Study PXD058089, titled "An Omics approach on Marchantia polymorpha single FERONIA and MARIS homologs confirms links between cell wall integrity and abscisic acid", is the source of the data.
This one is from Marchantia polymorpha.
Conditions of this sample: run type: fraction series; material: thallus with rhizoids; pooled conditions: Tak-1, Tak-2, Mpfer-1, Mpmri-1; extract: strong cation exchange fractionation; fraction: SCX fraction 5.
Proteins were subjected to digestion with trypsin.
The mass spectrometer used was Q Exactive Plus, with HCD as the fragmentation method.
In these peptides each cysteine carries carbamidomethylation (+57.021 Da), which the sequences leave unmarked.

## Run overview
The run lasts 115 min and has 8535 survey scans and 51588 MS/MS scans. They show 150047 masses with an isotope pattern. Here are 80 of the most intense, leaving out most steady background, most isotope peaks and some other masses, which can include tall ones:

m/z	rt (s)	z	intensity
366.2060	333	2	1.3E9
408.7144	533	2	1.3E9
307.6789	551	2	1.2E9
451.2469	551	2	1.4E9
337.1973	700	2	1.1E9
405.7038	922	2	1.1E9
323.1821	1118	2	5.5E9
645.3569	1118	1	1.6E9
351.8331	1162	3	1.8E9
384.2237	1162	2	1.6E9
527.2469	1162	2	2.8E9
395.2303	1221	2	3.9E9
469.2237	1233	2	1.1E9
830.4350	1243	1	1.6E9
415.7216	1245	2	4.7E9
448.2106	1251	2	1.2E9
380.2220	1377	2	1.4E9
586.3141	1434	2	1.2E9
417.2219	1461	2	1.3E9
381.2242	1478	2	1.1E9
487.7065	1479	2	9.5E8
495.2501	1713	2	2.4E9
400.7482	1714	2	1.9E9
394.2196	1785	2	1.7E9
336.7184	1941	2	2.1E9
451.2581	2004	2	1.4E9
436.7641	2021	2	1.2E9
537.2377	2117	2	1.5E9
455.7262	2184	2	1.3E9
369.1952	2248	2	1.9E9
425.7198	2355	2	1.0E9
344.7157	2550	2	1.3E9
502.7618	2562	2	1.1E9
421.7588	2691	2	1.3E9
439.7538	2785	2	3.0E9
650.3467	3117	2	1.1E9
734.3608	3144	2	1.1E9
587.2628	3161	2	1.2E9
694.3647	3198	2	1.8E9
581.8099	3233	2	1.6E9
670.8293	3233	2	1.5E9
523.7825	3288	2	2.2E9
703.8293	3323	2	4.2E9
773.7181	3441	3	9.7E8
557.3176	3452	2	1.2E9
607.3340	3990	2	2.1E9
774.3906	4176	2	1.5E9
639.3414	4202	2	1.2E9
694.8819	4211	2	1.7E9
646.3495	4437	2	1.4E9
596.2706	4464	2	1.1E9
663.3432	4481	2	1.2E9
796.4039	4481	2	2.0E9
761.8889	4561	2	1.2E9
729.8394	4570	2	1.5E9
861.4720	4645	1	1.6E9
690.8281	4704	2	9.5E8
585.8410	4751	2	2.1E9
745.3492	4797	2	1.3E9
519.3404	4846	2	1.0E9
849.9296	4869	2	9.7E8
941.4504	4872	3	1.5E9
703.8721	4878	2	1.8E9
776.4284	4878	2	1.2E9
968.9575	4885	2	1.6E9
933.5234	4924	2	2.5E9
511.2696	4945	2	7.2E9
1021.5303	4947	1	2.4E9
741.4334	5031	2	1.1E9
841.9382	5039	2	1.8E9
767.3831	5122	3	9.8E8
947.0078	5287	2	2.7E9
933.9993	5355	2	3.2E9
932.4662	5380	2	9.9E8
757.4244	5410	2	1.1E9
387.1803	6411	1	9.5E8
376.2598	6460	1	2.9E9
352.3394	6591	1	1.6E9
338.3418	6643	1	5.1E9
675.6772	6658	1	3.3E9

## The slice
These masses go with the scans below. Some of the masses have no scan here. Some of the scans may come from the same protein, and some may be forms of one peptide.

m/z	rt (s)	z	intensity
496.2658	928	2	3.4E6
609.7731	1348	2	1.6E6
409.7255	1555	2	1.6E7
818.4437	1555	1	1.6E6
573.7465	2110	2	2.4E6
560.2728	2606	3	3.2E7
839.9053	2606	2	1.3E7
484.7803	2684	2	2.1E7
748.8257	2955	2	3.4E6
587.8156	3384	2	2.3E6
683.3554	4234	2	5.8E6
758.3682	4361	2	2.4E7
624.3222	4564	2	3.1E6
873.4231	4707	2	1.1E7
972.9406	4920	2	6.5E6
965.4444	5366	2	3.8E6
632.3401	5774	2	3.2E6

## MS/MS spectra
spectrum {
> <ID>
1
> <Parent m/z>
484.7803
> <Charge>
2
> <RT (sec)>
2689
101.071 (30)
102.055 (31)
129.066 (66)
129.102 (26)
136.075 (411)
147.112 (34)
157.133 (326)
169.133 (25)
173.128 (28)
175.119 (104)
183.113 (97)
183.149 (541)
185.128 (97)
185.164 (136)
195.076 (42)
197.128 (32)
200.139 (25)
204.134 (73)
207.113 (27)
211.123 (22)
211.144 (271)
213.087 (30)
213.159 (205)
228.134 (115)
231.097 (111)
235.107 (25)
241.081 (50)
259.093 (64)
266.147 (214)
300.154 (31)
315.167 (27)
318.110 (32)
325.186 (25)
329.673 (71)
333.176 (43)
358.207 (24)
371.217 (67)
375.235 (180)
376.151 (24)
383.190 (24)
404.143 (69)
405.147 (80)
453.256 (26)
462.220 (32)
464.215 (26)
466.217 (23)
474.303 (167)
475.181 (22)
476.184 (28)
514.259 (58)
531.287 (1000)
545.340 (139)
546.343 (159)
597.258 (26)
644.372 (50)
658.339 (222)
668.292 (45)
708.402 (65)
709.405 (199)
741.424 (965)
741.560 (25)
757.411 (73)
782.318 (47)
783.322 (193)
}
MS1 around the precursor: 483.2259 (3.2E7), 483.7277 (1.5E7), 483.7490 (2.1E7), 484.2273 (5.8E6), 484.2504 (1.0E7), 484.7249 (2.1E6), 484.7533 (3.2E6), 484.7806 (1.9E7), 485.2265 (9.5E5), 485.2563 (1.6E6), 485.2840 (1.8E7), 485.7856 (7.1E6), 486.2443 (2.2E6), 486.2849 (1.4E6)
Proposed sequence: GAVPIPGTTR
Confidence: probable
Protein: NADP-dependent oxidoreductase domain-containing protein (AXG93_2789s1170, A0A176W814)
Peak assignments: a2 at 101.071; b2 at 129.066; y1 at 175.119; a3 at 200.139; b3 at 228.134; y5^2 at 266.147; b4 at 325.186; y7^2 at 371.217; y5-17 at 514.259; y5 at 531.287; y6 at 644.372; y7 at 741.424
Likely also present: EEYAVSIR, 2+, precursor 483.75. Ions: b2 at 259.093; y3 at 375.235; y4 at 474.303; y5 at 545.340; y6 at 708.402

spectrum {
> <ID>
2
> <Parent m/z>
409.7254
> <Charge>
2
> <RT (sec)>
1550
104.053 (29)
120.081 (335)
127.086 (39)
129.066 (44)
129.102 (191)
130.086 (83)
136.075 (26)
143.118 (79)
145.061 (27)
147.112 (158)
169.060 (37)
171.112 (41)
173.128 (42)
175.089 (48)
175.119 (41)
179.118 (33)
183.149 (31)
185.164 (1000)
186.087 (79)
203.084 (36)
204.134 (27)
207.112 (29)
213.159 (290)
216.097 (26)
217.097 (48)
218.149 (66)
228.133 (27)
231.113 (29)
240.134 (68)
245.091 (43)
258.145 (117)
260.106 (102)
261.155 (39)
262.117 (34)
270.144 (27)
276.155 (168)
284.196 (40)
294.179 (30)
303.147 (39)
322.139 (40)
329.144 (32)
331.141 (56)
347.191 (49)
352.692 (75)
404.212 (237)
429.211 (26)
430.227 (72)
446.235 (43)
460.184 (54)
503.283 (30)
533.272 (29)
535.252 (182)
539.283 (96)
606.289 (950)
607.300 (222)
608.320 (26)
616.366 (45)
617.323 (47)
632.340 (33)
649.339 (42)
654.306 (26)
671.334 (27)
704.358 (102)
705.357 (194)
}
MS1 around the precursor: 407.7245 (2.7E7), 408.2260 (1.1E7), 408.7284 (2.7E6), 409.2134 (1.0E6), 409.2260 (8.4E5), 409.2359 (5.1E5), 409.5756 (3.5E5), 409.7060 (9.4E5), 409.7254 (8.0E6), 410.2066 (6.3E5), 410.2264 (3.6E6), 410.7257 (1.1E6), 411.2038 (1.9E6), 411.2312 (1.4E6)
Proposed sequence: LVAMGAEK
Confidence: secure
Protein: NADP-dependent oxidoreductase domain-containing protein (AXG93_2789s1170, A0A176W814)
Peak assignments: imm(M) at 104.053; GA internal at 129.066; y1-18 at 129.102; y1-17 at 130.086; VA-28 internal at 143.118; y1 at 147.112; VA internal at 171.112; AM-28 internal at 175.089; a2 at 185.164; AM internal at 203.084; b2 at 213.159; y2-18 at 258.145; AMG internal at 260.106; y2 at 276.155; b3 at 284.196; AMGA internal at 331.141; y3 at 347.191; y4 at 404.212; y5 at 535.252; y6 at 606.289; y7 at 705.357

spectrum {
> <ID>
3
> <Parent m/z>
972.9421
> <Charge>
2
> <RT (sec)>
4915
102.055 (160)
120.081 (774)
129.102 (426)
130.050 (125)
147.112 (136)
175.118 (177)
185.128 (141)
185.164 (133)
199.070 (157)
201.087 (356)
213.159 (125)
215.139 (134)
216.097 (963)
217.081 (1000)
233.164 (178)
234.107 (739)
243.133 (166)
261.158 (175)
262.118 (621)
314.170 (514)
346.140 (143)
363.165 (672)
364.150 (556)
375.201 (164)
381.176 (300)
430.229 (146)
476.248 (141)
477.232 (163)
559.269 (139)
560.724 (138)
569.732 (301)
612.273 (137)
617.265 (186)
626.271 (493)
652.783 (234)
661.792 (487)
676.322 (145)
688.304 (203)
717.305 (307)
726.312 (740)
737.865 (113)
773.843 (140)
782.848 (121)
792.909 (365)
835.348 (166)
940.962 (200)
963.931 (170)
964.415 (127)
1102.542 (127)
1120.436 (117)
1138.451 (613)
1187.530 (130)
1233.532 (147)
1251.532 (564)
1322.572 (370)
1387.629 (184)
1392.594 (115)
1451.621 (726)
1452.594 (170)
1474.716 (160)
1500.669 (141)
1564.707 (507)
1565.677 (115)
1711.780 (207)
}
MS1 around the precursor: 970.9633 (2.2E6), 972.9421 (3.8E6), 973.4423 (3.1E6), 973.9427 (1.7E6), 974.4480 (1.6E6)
Proposed sequence: TAKEEEM(ox)SSEIAELFNT
Confidence: secure
Protein: Uncharacterized protein (Mp_6g12270, A0AAF6BR66)
Peak assignments: y1-18 at 102.055; imm(F) at 120.081; IA internal at 185.128; AE internal at 201.087; EI-28 internal at 215.139; y2-18 at 216.097; y2-17 at 217.081; LF-28 internal at 233.164; y2 at 234.107; EI internal at 243.133; LF internal at 261.158; FN internal at 262.118; EIA internal at 314.170; y3-18 at 363.165; y3-17 at 364.150; LFN internal at 375.201; y3 at 381.176; b4 at 430.229; y4-18 at 476.248; y4-17 at 477.232; b5 at 559.269; b10-18^2 at 560.724; b10^2 at 569.732; b11-18^2 at 617.265; b11^2 at 626.271; b12-18^2 at 652.783; b12^2 at 661.792; y6-18 at 676.322; b6 at 688.304; b13-18^2 at 717.305; b13^2 at 726.312; b14-18^2 at 773.843; b14^2 at 782.848; b7 at 835.348; precursor-18^2 at 963.931; precursor-17^2 at 964.415; b10-18 at 1120.436; b10 at 1138.451; b11-18 at 1233.532; b11 at 1251.532; b12 at 1322.572; b13 at 1451.621; b14 at 1564.707; b15 at 1711.780

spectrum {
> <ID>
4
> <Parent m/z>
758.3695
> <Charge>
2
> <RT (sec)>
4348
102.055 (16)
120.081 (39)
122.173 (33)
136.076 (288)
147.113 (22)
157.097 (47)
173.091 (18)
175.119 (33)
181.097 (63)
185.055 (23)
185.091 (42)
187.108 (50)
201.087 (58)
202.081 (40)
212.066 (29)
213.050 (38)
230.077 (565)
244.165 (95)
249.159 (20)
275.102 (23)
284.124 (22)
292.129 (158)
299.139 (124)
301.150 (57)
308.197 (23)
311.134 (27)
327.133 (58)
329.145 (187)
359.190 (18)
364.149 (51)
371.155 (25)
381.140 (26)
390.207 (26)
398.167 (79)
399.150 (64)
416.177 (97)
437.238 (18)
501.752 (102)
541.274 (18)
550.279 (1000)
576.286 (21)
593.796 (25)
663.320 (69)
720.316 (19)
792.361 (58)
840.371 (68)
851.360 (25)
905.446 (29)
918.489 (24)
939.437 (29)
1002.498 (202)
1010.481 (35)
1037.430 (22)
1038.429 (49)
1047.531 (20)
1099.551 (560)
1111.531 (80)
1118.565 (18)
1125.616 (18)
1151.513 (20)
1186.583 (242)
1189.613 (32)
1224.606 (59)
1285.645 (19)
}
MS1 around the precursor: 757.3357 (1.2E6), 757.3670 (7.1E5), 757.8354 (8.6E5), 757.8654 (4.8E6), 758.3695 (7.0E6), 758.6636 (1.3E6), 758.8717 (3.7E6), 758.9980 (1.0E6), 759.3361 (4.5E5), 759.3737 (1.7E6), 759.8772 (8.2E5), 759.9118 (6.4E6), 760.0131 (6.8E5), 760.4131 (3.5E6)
Proposed sequence: DNVSPPLESWSGAR via the M+1 peak
Confidence: secure
Protein: NADP-dependent oxidoreductase domain-containing protein (AXG93_2789s1170, A0A176W814)
Peak assignments: imm(E) at 102.055; SP-28 internal at 157.097; y1 at 175.119; SP internal at 185.091; VS internal at 187.108; a2 at 202.081; b2-18 at 212.066; b2-17 at 213.050; b2 at 230.077; a3 at 301.150; PPL internal at 308.197; b3-18 at 311.134; b3 at 329.145; y4 at 390.207; b4-18 at 398.167; b4-17 at 399.150; b4 at 416.177; PPLE internal at 437.238; y9^2 at 501.752; y10-18^2 at 541.274; y10^2 at 550.279; y5 at 576.286; y11^2 at 593.796; y6 at 663.320; y7 at 792.361; y8 at 905.446; b9 at 939.437; y9 at 1002.498; y10 at 1099.551; y11 at 1186.583; y12 at 1285.645

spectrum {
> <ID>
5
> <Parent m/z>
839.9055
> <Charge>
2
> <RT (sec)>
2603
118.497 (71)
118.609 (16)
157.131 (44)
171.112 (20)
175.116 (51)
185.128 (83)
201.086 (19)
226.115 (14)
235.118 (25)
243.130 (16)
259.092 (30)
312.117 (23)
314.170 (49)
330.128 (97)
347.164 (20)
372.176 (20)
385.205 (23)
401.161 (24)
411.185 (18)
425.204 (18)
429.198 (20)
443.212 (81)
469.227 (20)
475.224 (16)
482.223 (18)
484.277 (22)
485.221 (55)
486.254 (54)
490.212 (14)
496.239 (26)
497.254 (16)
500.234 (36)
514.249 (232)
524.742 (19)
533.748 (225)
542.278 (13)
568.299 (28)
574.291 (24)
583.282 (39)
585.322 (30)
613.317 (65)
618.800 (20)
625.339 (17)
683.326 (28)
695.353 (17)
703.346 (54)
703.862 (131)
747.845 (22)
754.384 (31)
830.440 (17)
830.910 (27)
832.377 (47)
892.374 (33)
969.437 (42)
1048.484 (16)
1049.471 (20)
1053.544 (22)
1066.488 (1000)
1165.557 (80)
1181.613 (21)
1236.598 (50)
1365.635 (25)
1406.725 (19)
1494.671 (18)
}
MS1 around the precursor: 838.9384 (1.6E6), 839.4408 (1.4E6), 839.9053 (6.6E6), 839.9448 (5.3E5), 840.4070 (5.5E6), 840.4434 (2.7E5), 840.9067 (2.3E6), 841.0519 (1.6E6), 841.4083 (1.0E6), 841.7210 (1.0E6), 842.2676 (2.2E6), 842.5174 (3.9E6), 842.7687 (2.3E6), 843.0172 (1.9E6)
Proposed sequence: ALEEAVPHEEVQGDR
Confidence: secure
Protein: NADP-dependent oxidoreductase domain-containing protein (AXG93_2789s1170, A0A176W814)
Peak assignments: a2 at 157.131; AV internal at 171.112; y1 at 175.116; b2 at 185.128; EA internal at 201.086; PH internal at 235.118; EE internal at 259.092; EEA-18 internal at 312.117; b3 at 314.170; EEA internal at 330.128; y3 at 347.164; LEE internal at 372.176; b4-18 at 425.204; EEAV internal at 429.198; b4 at 443.212; y4 at 475.224; y8^2 at 485.221; a5 at 486.254; b5-18 at 496.239; b5 at 514.249; y9-18^2 at 524.742; y9^2 at 533.748; y5 at 574.291; y10^2 at 583.282; a6 at 585.322; b6 at 613.317; y11^2 at 618.800; y12^2 at 683.326; y13^2 at 747.845; y7 at 832.377; y8 at 969.437; y9-18 at 1048.484; y9-17 at 1049.471; y9 at 1066.488; y10 at 1165.557; y11 at 1236.598; y12 at 1365.635; y13 at 1494.671

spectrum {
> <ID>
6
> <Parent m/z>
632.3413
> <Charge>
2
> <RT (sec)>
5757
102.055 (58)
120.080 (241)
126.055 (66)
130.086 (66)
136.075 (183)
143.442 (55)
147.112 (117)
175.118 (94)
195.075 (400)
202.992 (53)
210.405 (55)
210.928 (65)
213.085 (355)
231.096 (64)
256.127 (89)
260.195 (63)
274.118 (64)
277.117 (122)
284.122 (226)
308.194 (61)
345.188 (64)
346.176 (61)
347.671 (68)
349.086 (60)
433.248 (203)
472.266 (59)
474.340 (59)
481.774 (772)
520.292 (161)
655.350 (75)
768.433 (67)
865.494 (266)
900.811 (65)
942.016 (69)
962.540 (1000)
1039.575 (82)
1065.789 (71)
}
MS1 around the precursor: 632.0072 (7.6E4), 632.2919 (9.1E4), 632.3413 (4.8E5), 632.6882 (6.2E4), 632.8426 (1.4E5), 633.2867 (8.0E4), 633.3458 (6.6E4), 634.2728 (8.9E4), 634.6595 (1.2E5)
Proposed sequence: (ac)-TSAPPLSFFVR
Confidence: secure
Protein: Eukaryotic translation initiation factor 2A (Mp_4g10950, A0AAF6B8M8)
Peak assignments: imm(F) at 120.080; y1 at 175.118; b2-18 at 213.085; b2 at 231.096; SAP internal at 256.127; b3-18 at 284.122; PPL internal at 308.194; y7^2 at 433.248; y8^2 at 481.774; y5 at 655.350; y6 at 768.433; y7 at 865.494; y8 at 962.540

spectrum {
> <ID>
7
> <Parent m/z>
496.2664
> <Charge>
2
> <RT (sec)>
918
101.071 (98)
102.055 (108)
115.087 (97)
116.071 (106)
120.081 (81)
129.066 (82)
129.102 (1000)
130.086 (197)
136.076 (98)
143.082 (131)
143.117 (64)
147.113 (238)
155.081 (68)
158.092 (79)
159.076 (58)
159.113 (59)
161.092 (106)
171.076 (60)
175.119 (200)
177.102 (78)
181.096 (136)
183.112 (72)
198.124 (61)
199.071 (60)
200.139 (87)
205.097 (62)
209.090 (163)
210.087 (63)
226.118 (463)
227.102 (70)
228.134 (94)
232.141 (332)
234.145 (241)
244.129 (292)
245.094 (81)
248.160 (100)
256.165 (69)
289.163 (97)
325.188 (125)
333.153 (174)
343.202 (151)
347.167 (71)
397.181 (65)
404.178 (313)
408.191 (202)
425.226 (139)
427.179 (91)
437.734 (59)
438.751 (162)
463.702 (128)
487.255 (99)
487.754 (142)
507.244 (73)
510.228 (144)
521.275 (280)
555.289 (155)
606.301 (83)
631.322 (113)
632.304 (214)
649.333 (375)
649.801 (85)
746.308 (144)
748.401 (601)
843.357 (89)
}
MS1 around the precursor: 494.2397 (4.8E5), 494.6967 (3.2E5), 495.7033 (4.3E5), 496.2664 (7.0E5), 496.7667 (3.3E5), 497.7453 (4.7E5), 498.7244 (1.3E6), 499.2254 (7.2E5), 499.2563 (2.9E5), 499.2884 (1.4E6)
Proposed sequence: DKVQLCTK
Confidence: uncertain
Lower-ranked matches: DKVQICTK - uncertain
Protein: NADP-dependent oxidoreductase domain-containing protein (AXG93_2789s1170, A0A176W814)
Peak assignments under the best match: imm(Q) at 101.071; y1-18 at 129.102; y1-17 at 130.086; y1 at 147.113; b2-18 at 226.118; b2-17 at 227.102; b2 at 244.129; y2 at 248.160; b3-18 at 325.188; y3 at 408.191; y7^2 at 438.751; precursor-18^2 at 487.255; precursor-17^2 at 487.754; y4 at 521.275; y5-18 at 631.322; y5-17 at 632.304; y5 at 649.333; y6 at 748.401

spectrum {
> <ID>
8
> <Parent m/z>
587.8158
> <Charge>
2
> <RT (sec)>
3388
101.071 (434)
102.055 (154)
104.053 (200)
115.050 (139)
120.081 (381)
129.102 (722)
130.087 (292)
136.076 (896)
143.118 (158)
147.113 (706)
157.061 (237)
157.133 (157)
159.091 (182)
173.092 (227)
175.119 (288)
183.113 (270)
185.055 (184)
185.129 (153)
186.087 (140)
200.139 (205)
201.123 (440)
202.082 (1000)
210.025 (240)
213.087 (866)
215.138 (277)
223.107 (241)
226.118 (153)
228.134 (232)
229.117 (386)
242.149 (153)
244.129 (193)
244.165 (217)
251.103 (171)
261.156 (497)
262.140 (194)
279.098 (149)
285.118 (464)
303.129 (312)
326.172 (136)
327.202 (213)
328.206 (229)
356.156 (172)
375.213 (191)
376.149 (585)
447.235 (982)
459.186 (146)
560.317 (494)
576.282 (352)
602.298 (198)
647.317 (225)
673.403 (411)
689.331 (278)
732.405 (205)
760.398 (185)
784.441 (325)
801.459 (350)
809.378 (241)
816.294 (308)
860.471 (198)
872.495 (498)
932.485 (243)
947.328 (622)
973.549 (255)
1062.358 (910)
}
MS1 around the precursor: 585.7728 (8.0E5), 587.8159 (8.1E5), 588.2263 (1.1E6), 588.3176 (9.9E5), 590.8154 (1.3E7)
Proposed sequence: SNTAQLIWNK
Confidence: secure
Protein: Eukaryotic translation initiation factor 2A (Mp_4g10950, A0AAF6B8M8)
Peak assignments: imm(Q) at 101.071; y1-18 at 129.102; y1-17 at 130.087; y1 at 147.113; imm(W) at 159.091; b2-17 at 185.055; b2 at 202.082; y2-17 at 244.129; y2 at 261.156; b3-18 at 285.118; b3 at 303.129; b4-18 at 356.156; y3 at 447.235; y4 at 560.317; y5 at 673.403; y6-17 at 784.441; y6 at 801.459; y7 at 872.495; y8 at 973.549

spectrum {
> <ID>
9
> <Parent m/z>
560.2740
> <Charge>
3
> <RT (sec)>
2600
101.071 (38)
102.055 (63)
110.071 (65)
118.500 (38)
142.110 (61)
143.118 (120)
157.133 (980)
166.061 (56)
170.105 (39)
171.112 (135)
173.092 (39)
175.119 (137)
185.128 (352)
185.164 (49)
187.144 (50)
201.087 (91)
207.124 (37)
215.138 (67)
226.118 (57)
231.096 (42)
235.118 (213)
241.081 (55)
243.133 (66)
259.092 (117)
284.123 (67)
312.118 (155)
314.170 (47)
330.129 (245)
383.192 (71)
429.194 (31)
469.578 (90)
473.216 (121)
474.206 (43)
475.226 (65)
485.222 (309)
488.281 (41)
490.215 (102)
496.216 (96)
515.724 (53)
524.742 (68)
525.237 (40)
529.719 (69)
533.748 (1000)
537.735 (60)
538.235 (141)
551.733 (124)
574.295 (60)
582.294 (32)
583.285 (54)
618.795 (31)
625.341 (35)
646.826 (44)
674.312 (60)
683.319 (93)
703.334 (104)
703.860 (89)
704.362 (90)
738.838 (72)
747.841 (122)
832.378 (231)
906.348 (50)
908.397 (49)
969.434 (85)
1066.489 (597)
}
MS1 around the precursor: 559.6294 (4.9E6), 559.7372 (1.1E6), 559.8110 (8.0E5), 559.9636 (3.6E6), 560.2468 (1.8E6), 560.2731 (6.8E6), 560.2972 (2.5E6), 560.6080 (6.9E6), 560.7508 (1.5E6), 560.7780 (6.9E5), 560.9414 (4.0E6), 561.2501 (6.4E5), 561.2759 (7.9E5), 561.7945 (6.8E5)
Same neutral mass as scan 5, in a different charge state and at about the same time. Recurring here: scan 5's y8, y8^2, y9, y9^2, y10^2, y11^2, y12^2 and y13^2.
Proposed sequence: ALEEAVPHEEVQGDR
Confidence: secure
Protein: NADP-dependent oxidoreductase domain-containing protein (AXG93_2789s1170, A0A176W814)
Peak assignments: imm(Q) at 101.071; imm(E) at 102.055; imm(H) at 110.071; AV-28 internal at 143.118; a2 at 157.133; AV internal at 171.112; EA-28 internal at 173.092; y1 at 175.119; b2 at 185.128; EA internal at 201.087; PH-28 internal at 207.124; LE-28 internal at 215.138; EE-28 internal at 231.096; PH internal at 235.118; EE-18 internal at 241.081; LE internal at 243.133; EE internal at 259.092; EEA-18 internal at 312.118; b3 at 314.170; EEA internal at 330.129; EEAV internal at 429.194; y4 at 475.226; y8^2 at 485.222; y9-18^2 at 524.742; y9-17^2 at 525.237; y9^2 at 533.748; y5 at 574.295; y10^2 at 583.285; y11^2 at 618.795; y12-18^2 at 674.312; y12^2 at 683.319; y6 at 703.334; y13-18^2 at 738.838; y13^2 at 747.841; y7 at 832.378; y8 at 969.434; y9 at 1066.489

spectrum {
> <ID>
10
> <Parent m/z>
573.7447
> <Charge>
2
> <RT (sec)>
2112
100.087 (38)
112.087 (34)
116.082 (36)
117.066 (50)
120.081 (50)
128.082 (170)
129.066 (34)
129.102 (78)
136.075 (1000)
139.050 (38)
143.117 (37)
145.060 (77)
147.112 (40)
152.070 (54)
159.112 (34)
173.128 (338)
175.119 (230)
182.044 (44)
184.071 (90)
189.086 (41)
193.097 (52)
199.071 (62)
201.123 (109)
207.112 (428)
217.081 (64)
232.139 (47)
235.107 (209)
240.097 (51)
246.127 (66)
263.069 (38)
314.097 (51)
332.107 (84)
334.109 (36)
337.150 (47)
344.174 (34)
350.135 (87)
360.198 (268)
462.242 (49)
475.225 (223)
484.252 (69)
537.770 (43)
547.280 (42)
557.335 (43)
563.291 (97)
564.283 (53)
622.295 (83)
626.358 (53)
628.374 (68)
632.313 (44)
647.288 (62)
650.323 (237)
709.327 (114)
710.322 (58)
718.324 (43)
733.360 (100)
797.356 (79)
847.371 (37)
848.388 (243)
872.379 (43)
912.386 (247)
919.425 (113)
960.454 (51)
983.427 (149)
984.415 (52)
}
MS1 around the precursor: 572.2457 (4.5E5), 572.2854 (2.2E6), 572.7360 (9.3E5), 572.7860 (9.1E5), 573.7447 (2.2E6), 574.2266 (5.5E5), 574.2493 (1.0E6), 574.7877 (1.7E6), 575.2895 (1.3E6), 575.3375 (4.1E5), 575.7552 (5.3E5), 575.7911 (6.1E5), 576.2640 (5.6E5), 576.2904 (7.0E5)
Proposed sequence: YADM(ox)STTWR
Confidence: probable
Protein: NADP-dependent oxidoreductase domain-containing protein (AXG93_2789s1170, A0A176W814)
Peak assignments: imm(R-17) at 112.087; imm(Y) at 136.075; y1 at 175.119; ST internal at 189.086; a2 at 207.112; b2 at 235.107; DM(ox) internal at 263.069; y2-17 at 344.174; b3 at 350.135; y3 at 462.242; y4 at 563.291; y5-18 at 632.313; y5 at 650.323; y6-64 at 733.360; y6 at 797.356; y7-64 at 848.388; y7 at 912.386; y8-64 at 919.425; y8 at 983.427

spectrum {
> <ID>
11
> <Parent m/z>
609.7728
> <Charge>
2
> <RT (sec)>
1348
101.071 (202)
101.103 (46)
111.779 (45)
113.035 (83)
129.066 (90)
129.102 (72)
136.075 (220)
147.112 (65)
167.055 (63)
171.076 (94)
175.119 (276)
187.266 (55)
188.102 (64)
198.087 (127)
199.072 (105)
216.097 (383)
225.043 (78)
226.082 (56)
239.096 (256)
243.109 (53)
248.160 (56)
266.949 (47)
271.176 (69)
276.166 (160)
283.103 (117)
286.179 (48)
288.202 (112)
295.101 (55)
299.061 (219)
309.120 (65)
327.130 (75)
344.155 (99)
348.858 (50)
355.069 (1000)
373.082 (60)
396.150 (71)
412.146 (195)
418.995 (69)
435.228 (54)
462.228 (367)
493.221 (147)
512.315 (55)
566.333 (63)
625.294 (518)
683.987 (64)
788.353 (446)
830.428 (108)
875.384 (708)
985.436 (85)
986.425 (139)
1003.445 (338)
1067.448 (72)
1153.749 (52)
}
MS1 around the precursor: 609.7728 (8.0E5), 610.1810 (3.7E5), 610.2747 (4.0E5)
Proposed sequence: TNQSYYGETR
Confidence: secure
Protein: Eukaryotic translation initiation factor 2A (Mp_4g10950, A0AAF6B8M8)
Peak assignments: imm(Q) at 101.071; imm(Y) at 136.075; y1 at 175.119; a2 at 188.102; b2-18 at 198.087; b2-17 at 199.072; b2 at 216.097; NQ internal at 243.109; y2 at 276.166; b3-17 at 327.130; b3 at 344.155; y4 at 462.228; y8-18^2 at 493.221; y5 at 625.294; y6 at 788.353; y7 at 875.384; y8-18 at 985.436; y8-17 at 986.425; y8 at 1003.445

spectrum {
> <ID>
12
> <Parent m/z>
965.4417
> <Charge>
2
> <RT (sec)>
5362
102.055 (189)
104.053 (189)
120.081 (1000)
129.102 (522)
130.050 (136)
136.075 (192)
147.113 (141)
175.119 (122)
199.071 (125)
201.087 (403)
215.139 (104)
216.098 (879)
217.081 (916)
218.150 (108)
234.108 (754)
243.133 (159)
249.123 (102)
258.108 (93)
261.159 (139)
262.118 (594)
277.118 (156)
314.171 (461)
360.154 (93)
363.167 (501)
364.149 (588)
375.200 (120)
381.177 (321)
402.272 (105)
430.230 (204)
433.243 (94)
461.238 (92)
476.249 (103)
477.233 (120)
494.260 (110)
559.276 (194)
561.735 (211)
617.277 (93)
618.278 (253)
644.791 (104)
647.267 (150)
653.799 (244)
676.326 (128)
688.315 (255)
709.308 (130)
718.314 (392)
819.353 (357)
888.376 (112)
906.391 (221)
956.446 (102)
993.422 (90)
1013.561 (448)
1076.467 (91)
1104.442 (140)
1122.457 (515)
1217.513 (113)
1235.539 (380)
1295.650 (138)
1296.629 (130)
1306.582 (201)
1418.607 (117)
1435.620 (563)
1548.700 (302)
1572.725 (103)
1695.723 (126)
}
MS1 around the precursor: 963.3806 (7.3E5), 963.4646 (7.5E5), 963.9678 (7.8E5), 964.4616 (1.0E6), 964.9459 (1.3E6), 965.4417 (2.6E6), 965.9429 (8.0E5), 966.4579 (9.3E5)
Proposed sequence: TAKEEEMSSEIAELFNT via the M+1 peak
Confidence: secure
Protein: Uncharacterized protein (Mp_6g12270, A0AAF6BR66)
Peak assignments: y1-18 at 102.055; imm(M) at 104.053; imm(F) at 120.081; AE internal at 201.087; EI-28 internal at 215.139; y2-18 at 216.098; y2-17 at 217.081; y2 at 234.108; EI internal at 243.133; LF internal at 261.159; FN internal at 262.118; EIA internal at 314.171; y3-18 at 363.167; y3-17 at 364.149; LFN internal at 375.200; y3 at 381.177; b4 at 430.230; AELF internal at 461.238; y4-18 at 476.249; y4-17 at 477.233; y4 at 494.260; b5 at 559.276; b10^2 at 561.735; b11^2 at 618.278; b12-18^2 at 644.791; b12^2 at 653.799; y6-18 at 676.326; b6 at 688.315; b13-18^2 at 709.308; b13^2 at 718.314; b7 at 819.353; b8-18 at 888.376; b8 at 906.391; precursor-17^2 at 956.446; b9 at 993.422; b10-18 at 1104.442; b10 at 1122.457; b11 at 1235.539; b12 at 1306.582; b13-17 at 1418.607; b13 at 1435.620; b14 at 1548.700

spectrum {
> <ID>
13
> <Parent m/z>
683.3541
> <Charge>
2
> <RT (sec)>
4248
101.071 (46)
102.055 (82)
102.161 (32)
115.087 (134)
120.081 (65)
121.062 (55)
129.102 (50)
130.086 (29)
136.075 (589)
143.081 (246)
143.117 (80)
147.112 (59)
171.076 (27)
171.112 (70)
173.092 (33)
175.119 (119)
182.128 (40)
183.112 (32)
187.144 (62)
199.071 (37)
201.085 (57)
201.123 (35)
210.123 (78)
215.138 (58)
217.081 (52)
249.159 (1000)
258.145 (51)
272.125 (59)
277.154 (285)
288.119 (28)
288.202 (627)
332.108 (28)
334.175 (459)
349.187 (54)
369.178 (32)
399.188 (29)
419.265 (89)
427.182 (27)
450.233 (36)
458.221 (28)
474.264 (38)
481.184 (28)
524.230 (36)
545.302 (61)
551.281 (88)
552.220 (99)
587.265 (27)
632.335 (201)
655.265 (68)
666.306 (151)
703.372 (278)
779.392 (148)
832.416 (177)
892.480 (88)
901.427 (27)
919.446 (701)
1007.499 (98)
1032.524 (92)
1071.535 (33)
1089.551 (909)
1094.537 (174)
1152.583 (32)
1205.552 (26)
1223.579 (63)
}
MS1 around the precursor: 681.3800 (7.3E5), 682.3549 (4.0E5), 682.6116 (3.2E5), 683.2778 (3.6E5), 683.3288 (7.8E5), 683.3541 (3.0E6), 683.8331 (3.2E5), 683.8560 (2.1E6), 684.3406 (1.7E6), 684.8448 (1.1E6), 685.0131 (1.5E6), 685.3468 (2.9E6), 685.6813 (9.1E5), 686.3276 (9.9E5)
Proposed sequence: YIGLSEASAADIR
Confidence: secure
Protein: NADP-dependent oxidoreductase domain-containing protein (AXG93_2789s1170, A0A176W814)
Peak assignments: imm(E) at 102.055; AA-28 internal at 115.087; imm(Y) at 136.075; AA internal at 143.081; IG-28 internal at 143.117; IG internal at 171.112; EA-28 internal at 173.092; y1 at 175.119; LS-18 internal at 183.112; SE-18 internal at 199.071; EA internal at 201.085; LS internal at 201.123; SE internal at 217.081; a2 at 249.159; GLS internal at 258.145; b2 at 277.154; SEA internal at 288.119; y2 at 288.202; b3 at 334.175; y4 at 474.264; y5 at 545.302; y6 at 632.335; y7 at 703.372; y8 at 832.416; y9-18 at 901.427; y9 at 919.446; y10 at 1032.524; y11-18 at 1071.535; y11 at 1089.551

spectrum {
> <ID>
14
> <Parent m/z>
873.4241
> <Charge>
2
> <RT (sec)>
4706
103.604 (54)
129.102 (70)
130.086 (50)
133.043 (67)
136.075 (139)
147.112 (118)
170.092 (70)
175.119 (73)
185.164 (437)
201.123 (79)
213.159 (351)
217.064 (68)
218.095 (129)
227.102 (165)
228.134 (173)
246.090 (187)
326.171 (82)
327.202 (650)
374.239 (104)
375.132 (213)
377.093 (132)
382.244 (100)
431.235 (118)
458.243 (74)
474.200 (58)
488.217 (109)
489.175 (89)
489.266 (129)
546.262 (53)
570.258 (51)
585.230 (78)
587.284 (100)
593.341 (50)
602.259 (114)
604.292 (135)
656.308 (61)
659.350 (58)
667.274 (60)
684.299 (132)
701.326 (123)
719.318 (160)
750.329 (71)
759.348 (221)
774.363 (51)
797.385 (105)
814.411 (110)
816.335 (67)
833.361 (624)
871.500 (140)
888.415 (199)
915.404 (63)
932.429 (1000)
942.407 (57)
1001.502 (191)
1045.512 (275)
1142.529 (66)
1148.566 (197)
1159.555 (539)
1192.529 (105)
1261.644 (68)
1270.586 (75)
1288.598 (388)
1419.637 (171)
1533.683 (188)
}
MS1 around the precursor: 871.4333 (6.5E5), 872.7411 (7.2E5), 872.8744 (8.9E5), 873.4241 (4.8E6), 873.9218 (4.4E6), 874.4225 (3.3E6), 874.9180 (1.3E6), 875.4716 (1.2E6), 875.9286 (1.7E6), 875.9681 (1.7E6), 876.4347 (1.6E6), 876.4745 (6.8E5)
Proposed sequence: VLNMENIVNDDDNIK
Confidence: secure
Protein: Uncharacterized protein (Mp_6g12270, A0AAF6BR66)
Peak assignments: y1-18 at 129.102; y1-17 at 130.086; y1 at 147.112; a2 at 185.164; b2 at 213.159; NM-28 internal at 218.095; LN internal at 228.134; NM internal at 246.090; b3 at 327.202; y3 at 374.239; NME internal at 375.132; b4 at 458.243; LNME internal at 488.217; NMEN internal at 489.175; y4 at 489.266; b5-17 at 570.258; b5 at 587.284; y5 at 604.292; b6-17 at 684.299; b6 at 701.326; y6 at 719.318; b7-17 at 797.385; b7 at 814.411; y7-17 at 816.335; y7 at 833.361; y8-17 at 915.404; y8 at 932.429; y9 at 1045.512; y10 at 1159.555; y11-18 at 1270.586; y11 at 1288.598; y12 at 1419.637; y13 at 1533.683

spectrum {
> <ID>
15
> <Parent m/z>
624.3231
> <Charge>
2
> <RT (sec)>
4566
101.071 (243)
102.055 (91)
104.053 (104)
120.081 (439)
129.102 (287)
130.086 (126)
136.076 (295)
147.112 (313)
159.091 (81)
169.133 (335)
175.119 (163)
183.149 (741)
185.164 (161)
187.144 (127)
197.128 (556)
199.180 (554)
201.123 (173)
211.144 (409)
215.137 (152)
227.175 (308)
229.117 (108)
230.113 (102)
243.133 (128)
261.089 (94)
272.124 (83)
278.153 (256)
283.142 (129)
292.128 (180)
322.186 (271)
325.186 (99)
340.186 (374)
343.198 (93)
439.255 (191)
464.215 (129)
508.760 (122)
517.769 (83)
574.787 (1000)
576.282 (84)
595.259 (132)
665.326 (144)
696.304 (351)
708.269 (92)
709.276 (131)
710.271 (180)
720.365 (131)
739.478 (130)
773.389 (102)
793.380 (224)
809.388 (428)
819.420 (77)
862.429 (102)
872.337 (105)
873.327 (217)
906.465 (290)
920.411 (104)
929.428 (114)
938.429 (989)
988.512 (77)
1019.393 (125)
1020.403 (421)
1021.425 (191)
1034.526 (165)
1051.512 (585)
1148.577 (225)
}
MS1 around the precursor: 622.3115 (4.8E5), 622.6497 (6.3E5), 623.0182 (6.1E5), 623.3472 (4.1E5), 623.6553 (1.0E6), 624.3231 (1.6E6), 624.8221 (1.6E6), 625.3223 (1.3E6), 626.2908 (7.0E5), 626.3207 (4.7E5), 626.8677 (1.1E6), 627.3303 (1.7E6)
Proposed sequence: VPIEITMGEMK
Confidence: secure
Protein: NADP-dependent oxidoreductase domain-containing protein (AXG93_2789s1170, A0A176W814)
Peak assignments: imm(E) at 102.055; imm(M) at 104.053; y1-18 at 129.102; y1-17 at 130.086; y1 at 147.112; a2 at 169.133; b2 at 197.128; y2 at 278.153; PIE internal at 340.186; b4 at 439.255; y4 at 464.215; y10^2 at 574.787; y5 at 595.259; y6 at 696.304; y7 at 809.388; y8-18 at 920.411; y8 at 938.429; y9 at 1051.512; y10 at 1148.577

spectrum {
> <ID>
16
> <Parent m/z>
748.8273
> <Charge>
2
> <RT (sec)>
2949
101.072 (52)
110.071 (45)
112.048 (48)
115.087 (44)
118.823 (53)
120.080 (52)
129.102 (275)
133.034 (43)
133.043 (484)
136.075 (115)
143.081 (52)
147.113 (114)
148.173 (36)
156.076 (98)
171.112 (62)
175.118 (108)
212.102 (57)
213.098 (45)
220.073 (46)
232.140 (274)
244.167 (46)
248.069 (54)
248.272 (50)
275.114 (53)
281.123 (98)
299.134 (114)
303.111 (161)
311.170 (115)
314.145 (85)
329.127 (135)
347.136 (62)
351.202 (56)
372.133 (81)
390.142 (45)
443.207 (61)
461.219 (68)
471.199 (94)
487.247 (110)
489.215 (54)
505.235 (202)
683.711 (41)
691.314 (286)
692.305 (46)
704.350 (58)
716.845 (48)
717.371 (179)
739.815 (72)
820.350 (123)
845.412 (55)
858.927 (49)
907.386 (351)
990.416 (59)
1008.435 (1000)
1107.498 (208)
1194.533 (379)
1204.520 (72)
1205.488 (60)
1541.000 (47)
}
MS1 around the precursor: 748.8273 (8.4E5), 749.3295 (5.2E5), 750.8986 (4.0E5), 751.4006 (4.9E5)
Proposed sequence: AACSVTSEWSADGR
Confidence: secure
Protein: Eukaryotic translation initiation factor 2A (Mp_4g10950, A0AAF6B8M8)
Peak assignments: a2 at 115.087; imm(C(cam)) at 133.043; b2 at 143.081; y1 at 175.118; CS-28 internal at 220.073; y2 at 232.140; CS internal at 248.069; a3 at 275.114; b3 at 303.111; CSV-18 internal at 329.127; CSV internal at 347.136; b4-18 at 372.133; b4 at 390.142; a5 at 461.219; b5-18 at 471.199; b5 at 489.215; y5 at 505.235; y6 at 691.314; precursor-18^2 at 739.815; y7 at 820.350; y8 at 907.386; y9-18 at 990.416; y9 at 1008.435; y10 at 1107.498; y11 at 1194.533

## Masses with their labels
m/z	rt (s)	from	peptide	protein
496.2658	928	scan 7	DKVQLCTK (I or L uncertain)	NADP-dependent oxidoreductase domain-containing protein (A0A176W814)
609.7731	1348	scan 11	TNQSYYGETR	Eukaryotic translation initiation factor 2A (A0AAF6B8M8)
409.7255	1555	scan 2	LVAMGAEK	NADP-dependent oxidoreductase domain-containing protein (A0A176W814)
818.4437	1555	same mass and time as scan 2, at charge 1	LVAMGAEK	NADP-dependent oxidoreductase domain-containing protein (A0A176W814)
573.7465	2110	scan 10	YADM(ox)STTWR	NADP-dependent oxidoreductase domain-containing protein (A0A176W814)
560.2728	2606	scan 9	ALEEAVPHEEVQGDR	NADP-dependent oxidoreductase domain-containing protein (A0A176W814)
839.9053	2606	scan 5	ALEEAVPHEEVQGDR	NADP-dependent oxidoreductase domain-containing protein (A0A176W814)
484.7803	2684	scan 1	GAVPIPGTTR	NADP-dependent oxidoreductase domain-containing protein (A0A176W814)
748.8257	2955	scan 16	AACSVTSEWSADGR	Eukaryotic translation initiation factor 2A (A0AAF6B8M8)
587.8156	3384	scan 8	SNTAQLIWNK	Eukaryotic translation initiation factor 2A (A0AAF6B8M8)
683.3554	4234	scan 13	YIGLSEASAADIR	NADP-dependent oxidoreductase domain-containing protein (A0A176W814)
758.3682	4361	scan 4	DNVSPPLESWSGAR via the M+1 peak	NADP-dependent oxidoreductase domain-containing protein (A0A176W814)
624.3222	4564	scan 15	VPIEITMGEMK	NADP-dependent oxidoreductase domain-containing protein (A0A176W814)
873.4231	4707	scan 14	VLNMENIVNDDDNIK	Uncharacterized protein (A0AAF6BR66)
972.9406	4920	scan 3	TAKEEEM(ox)SSEIAELFNT	Uncharacterized protein (A0AAF6BR66)
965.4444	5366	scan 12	TAKEEEMSSEIAELFNT via the M+1 peak	Uncharacterized protein (A0AAF6BR66)
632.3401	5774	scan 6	(ac)-TSAPPLSFFVR	Eukaryotic translation initiation factor 2A (A0AAF6B8M8)

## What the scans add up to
- Scans 1, 2, 4, 5, 7, 9, 10, 13 and 15: 8 peptides of NADP-dependent oxidoreductase domain-containing protein (AXG93_2789s1170, A0A176W814). These scans cover residues 77-84, 131-141, 151-163, 246-253, 269-278 and 300-337 of its 338 residues.
- Scans 3, 12 and 14: 2 peptides of Uncharacterized protein (Mp_6g12270, A0AAF6BR66). These scans cover residues 215-229 and 240-256 of its 256 residues.
- Scans 6, 8, 11 and 16: 4 peptides of Eukaryotic translation initiation factor 2A (Mp_4g10950, A0AAF6B8M8). These scans cover residues 2-12, 216-225, 241-250 and 353-366 of its 493 residues.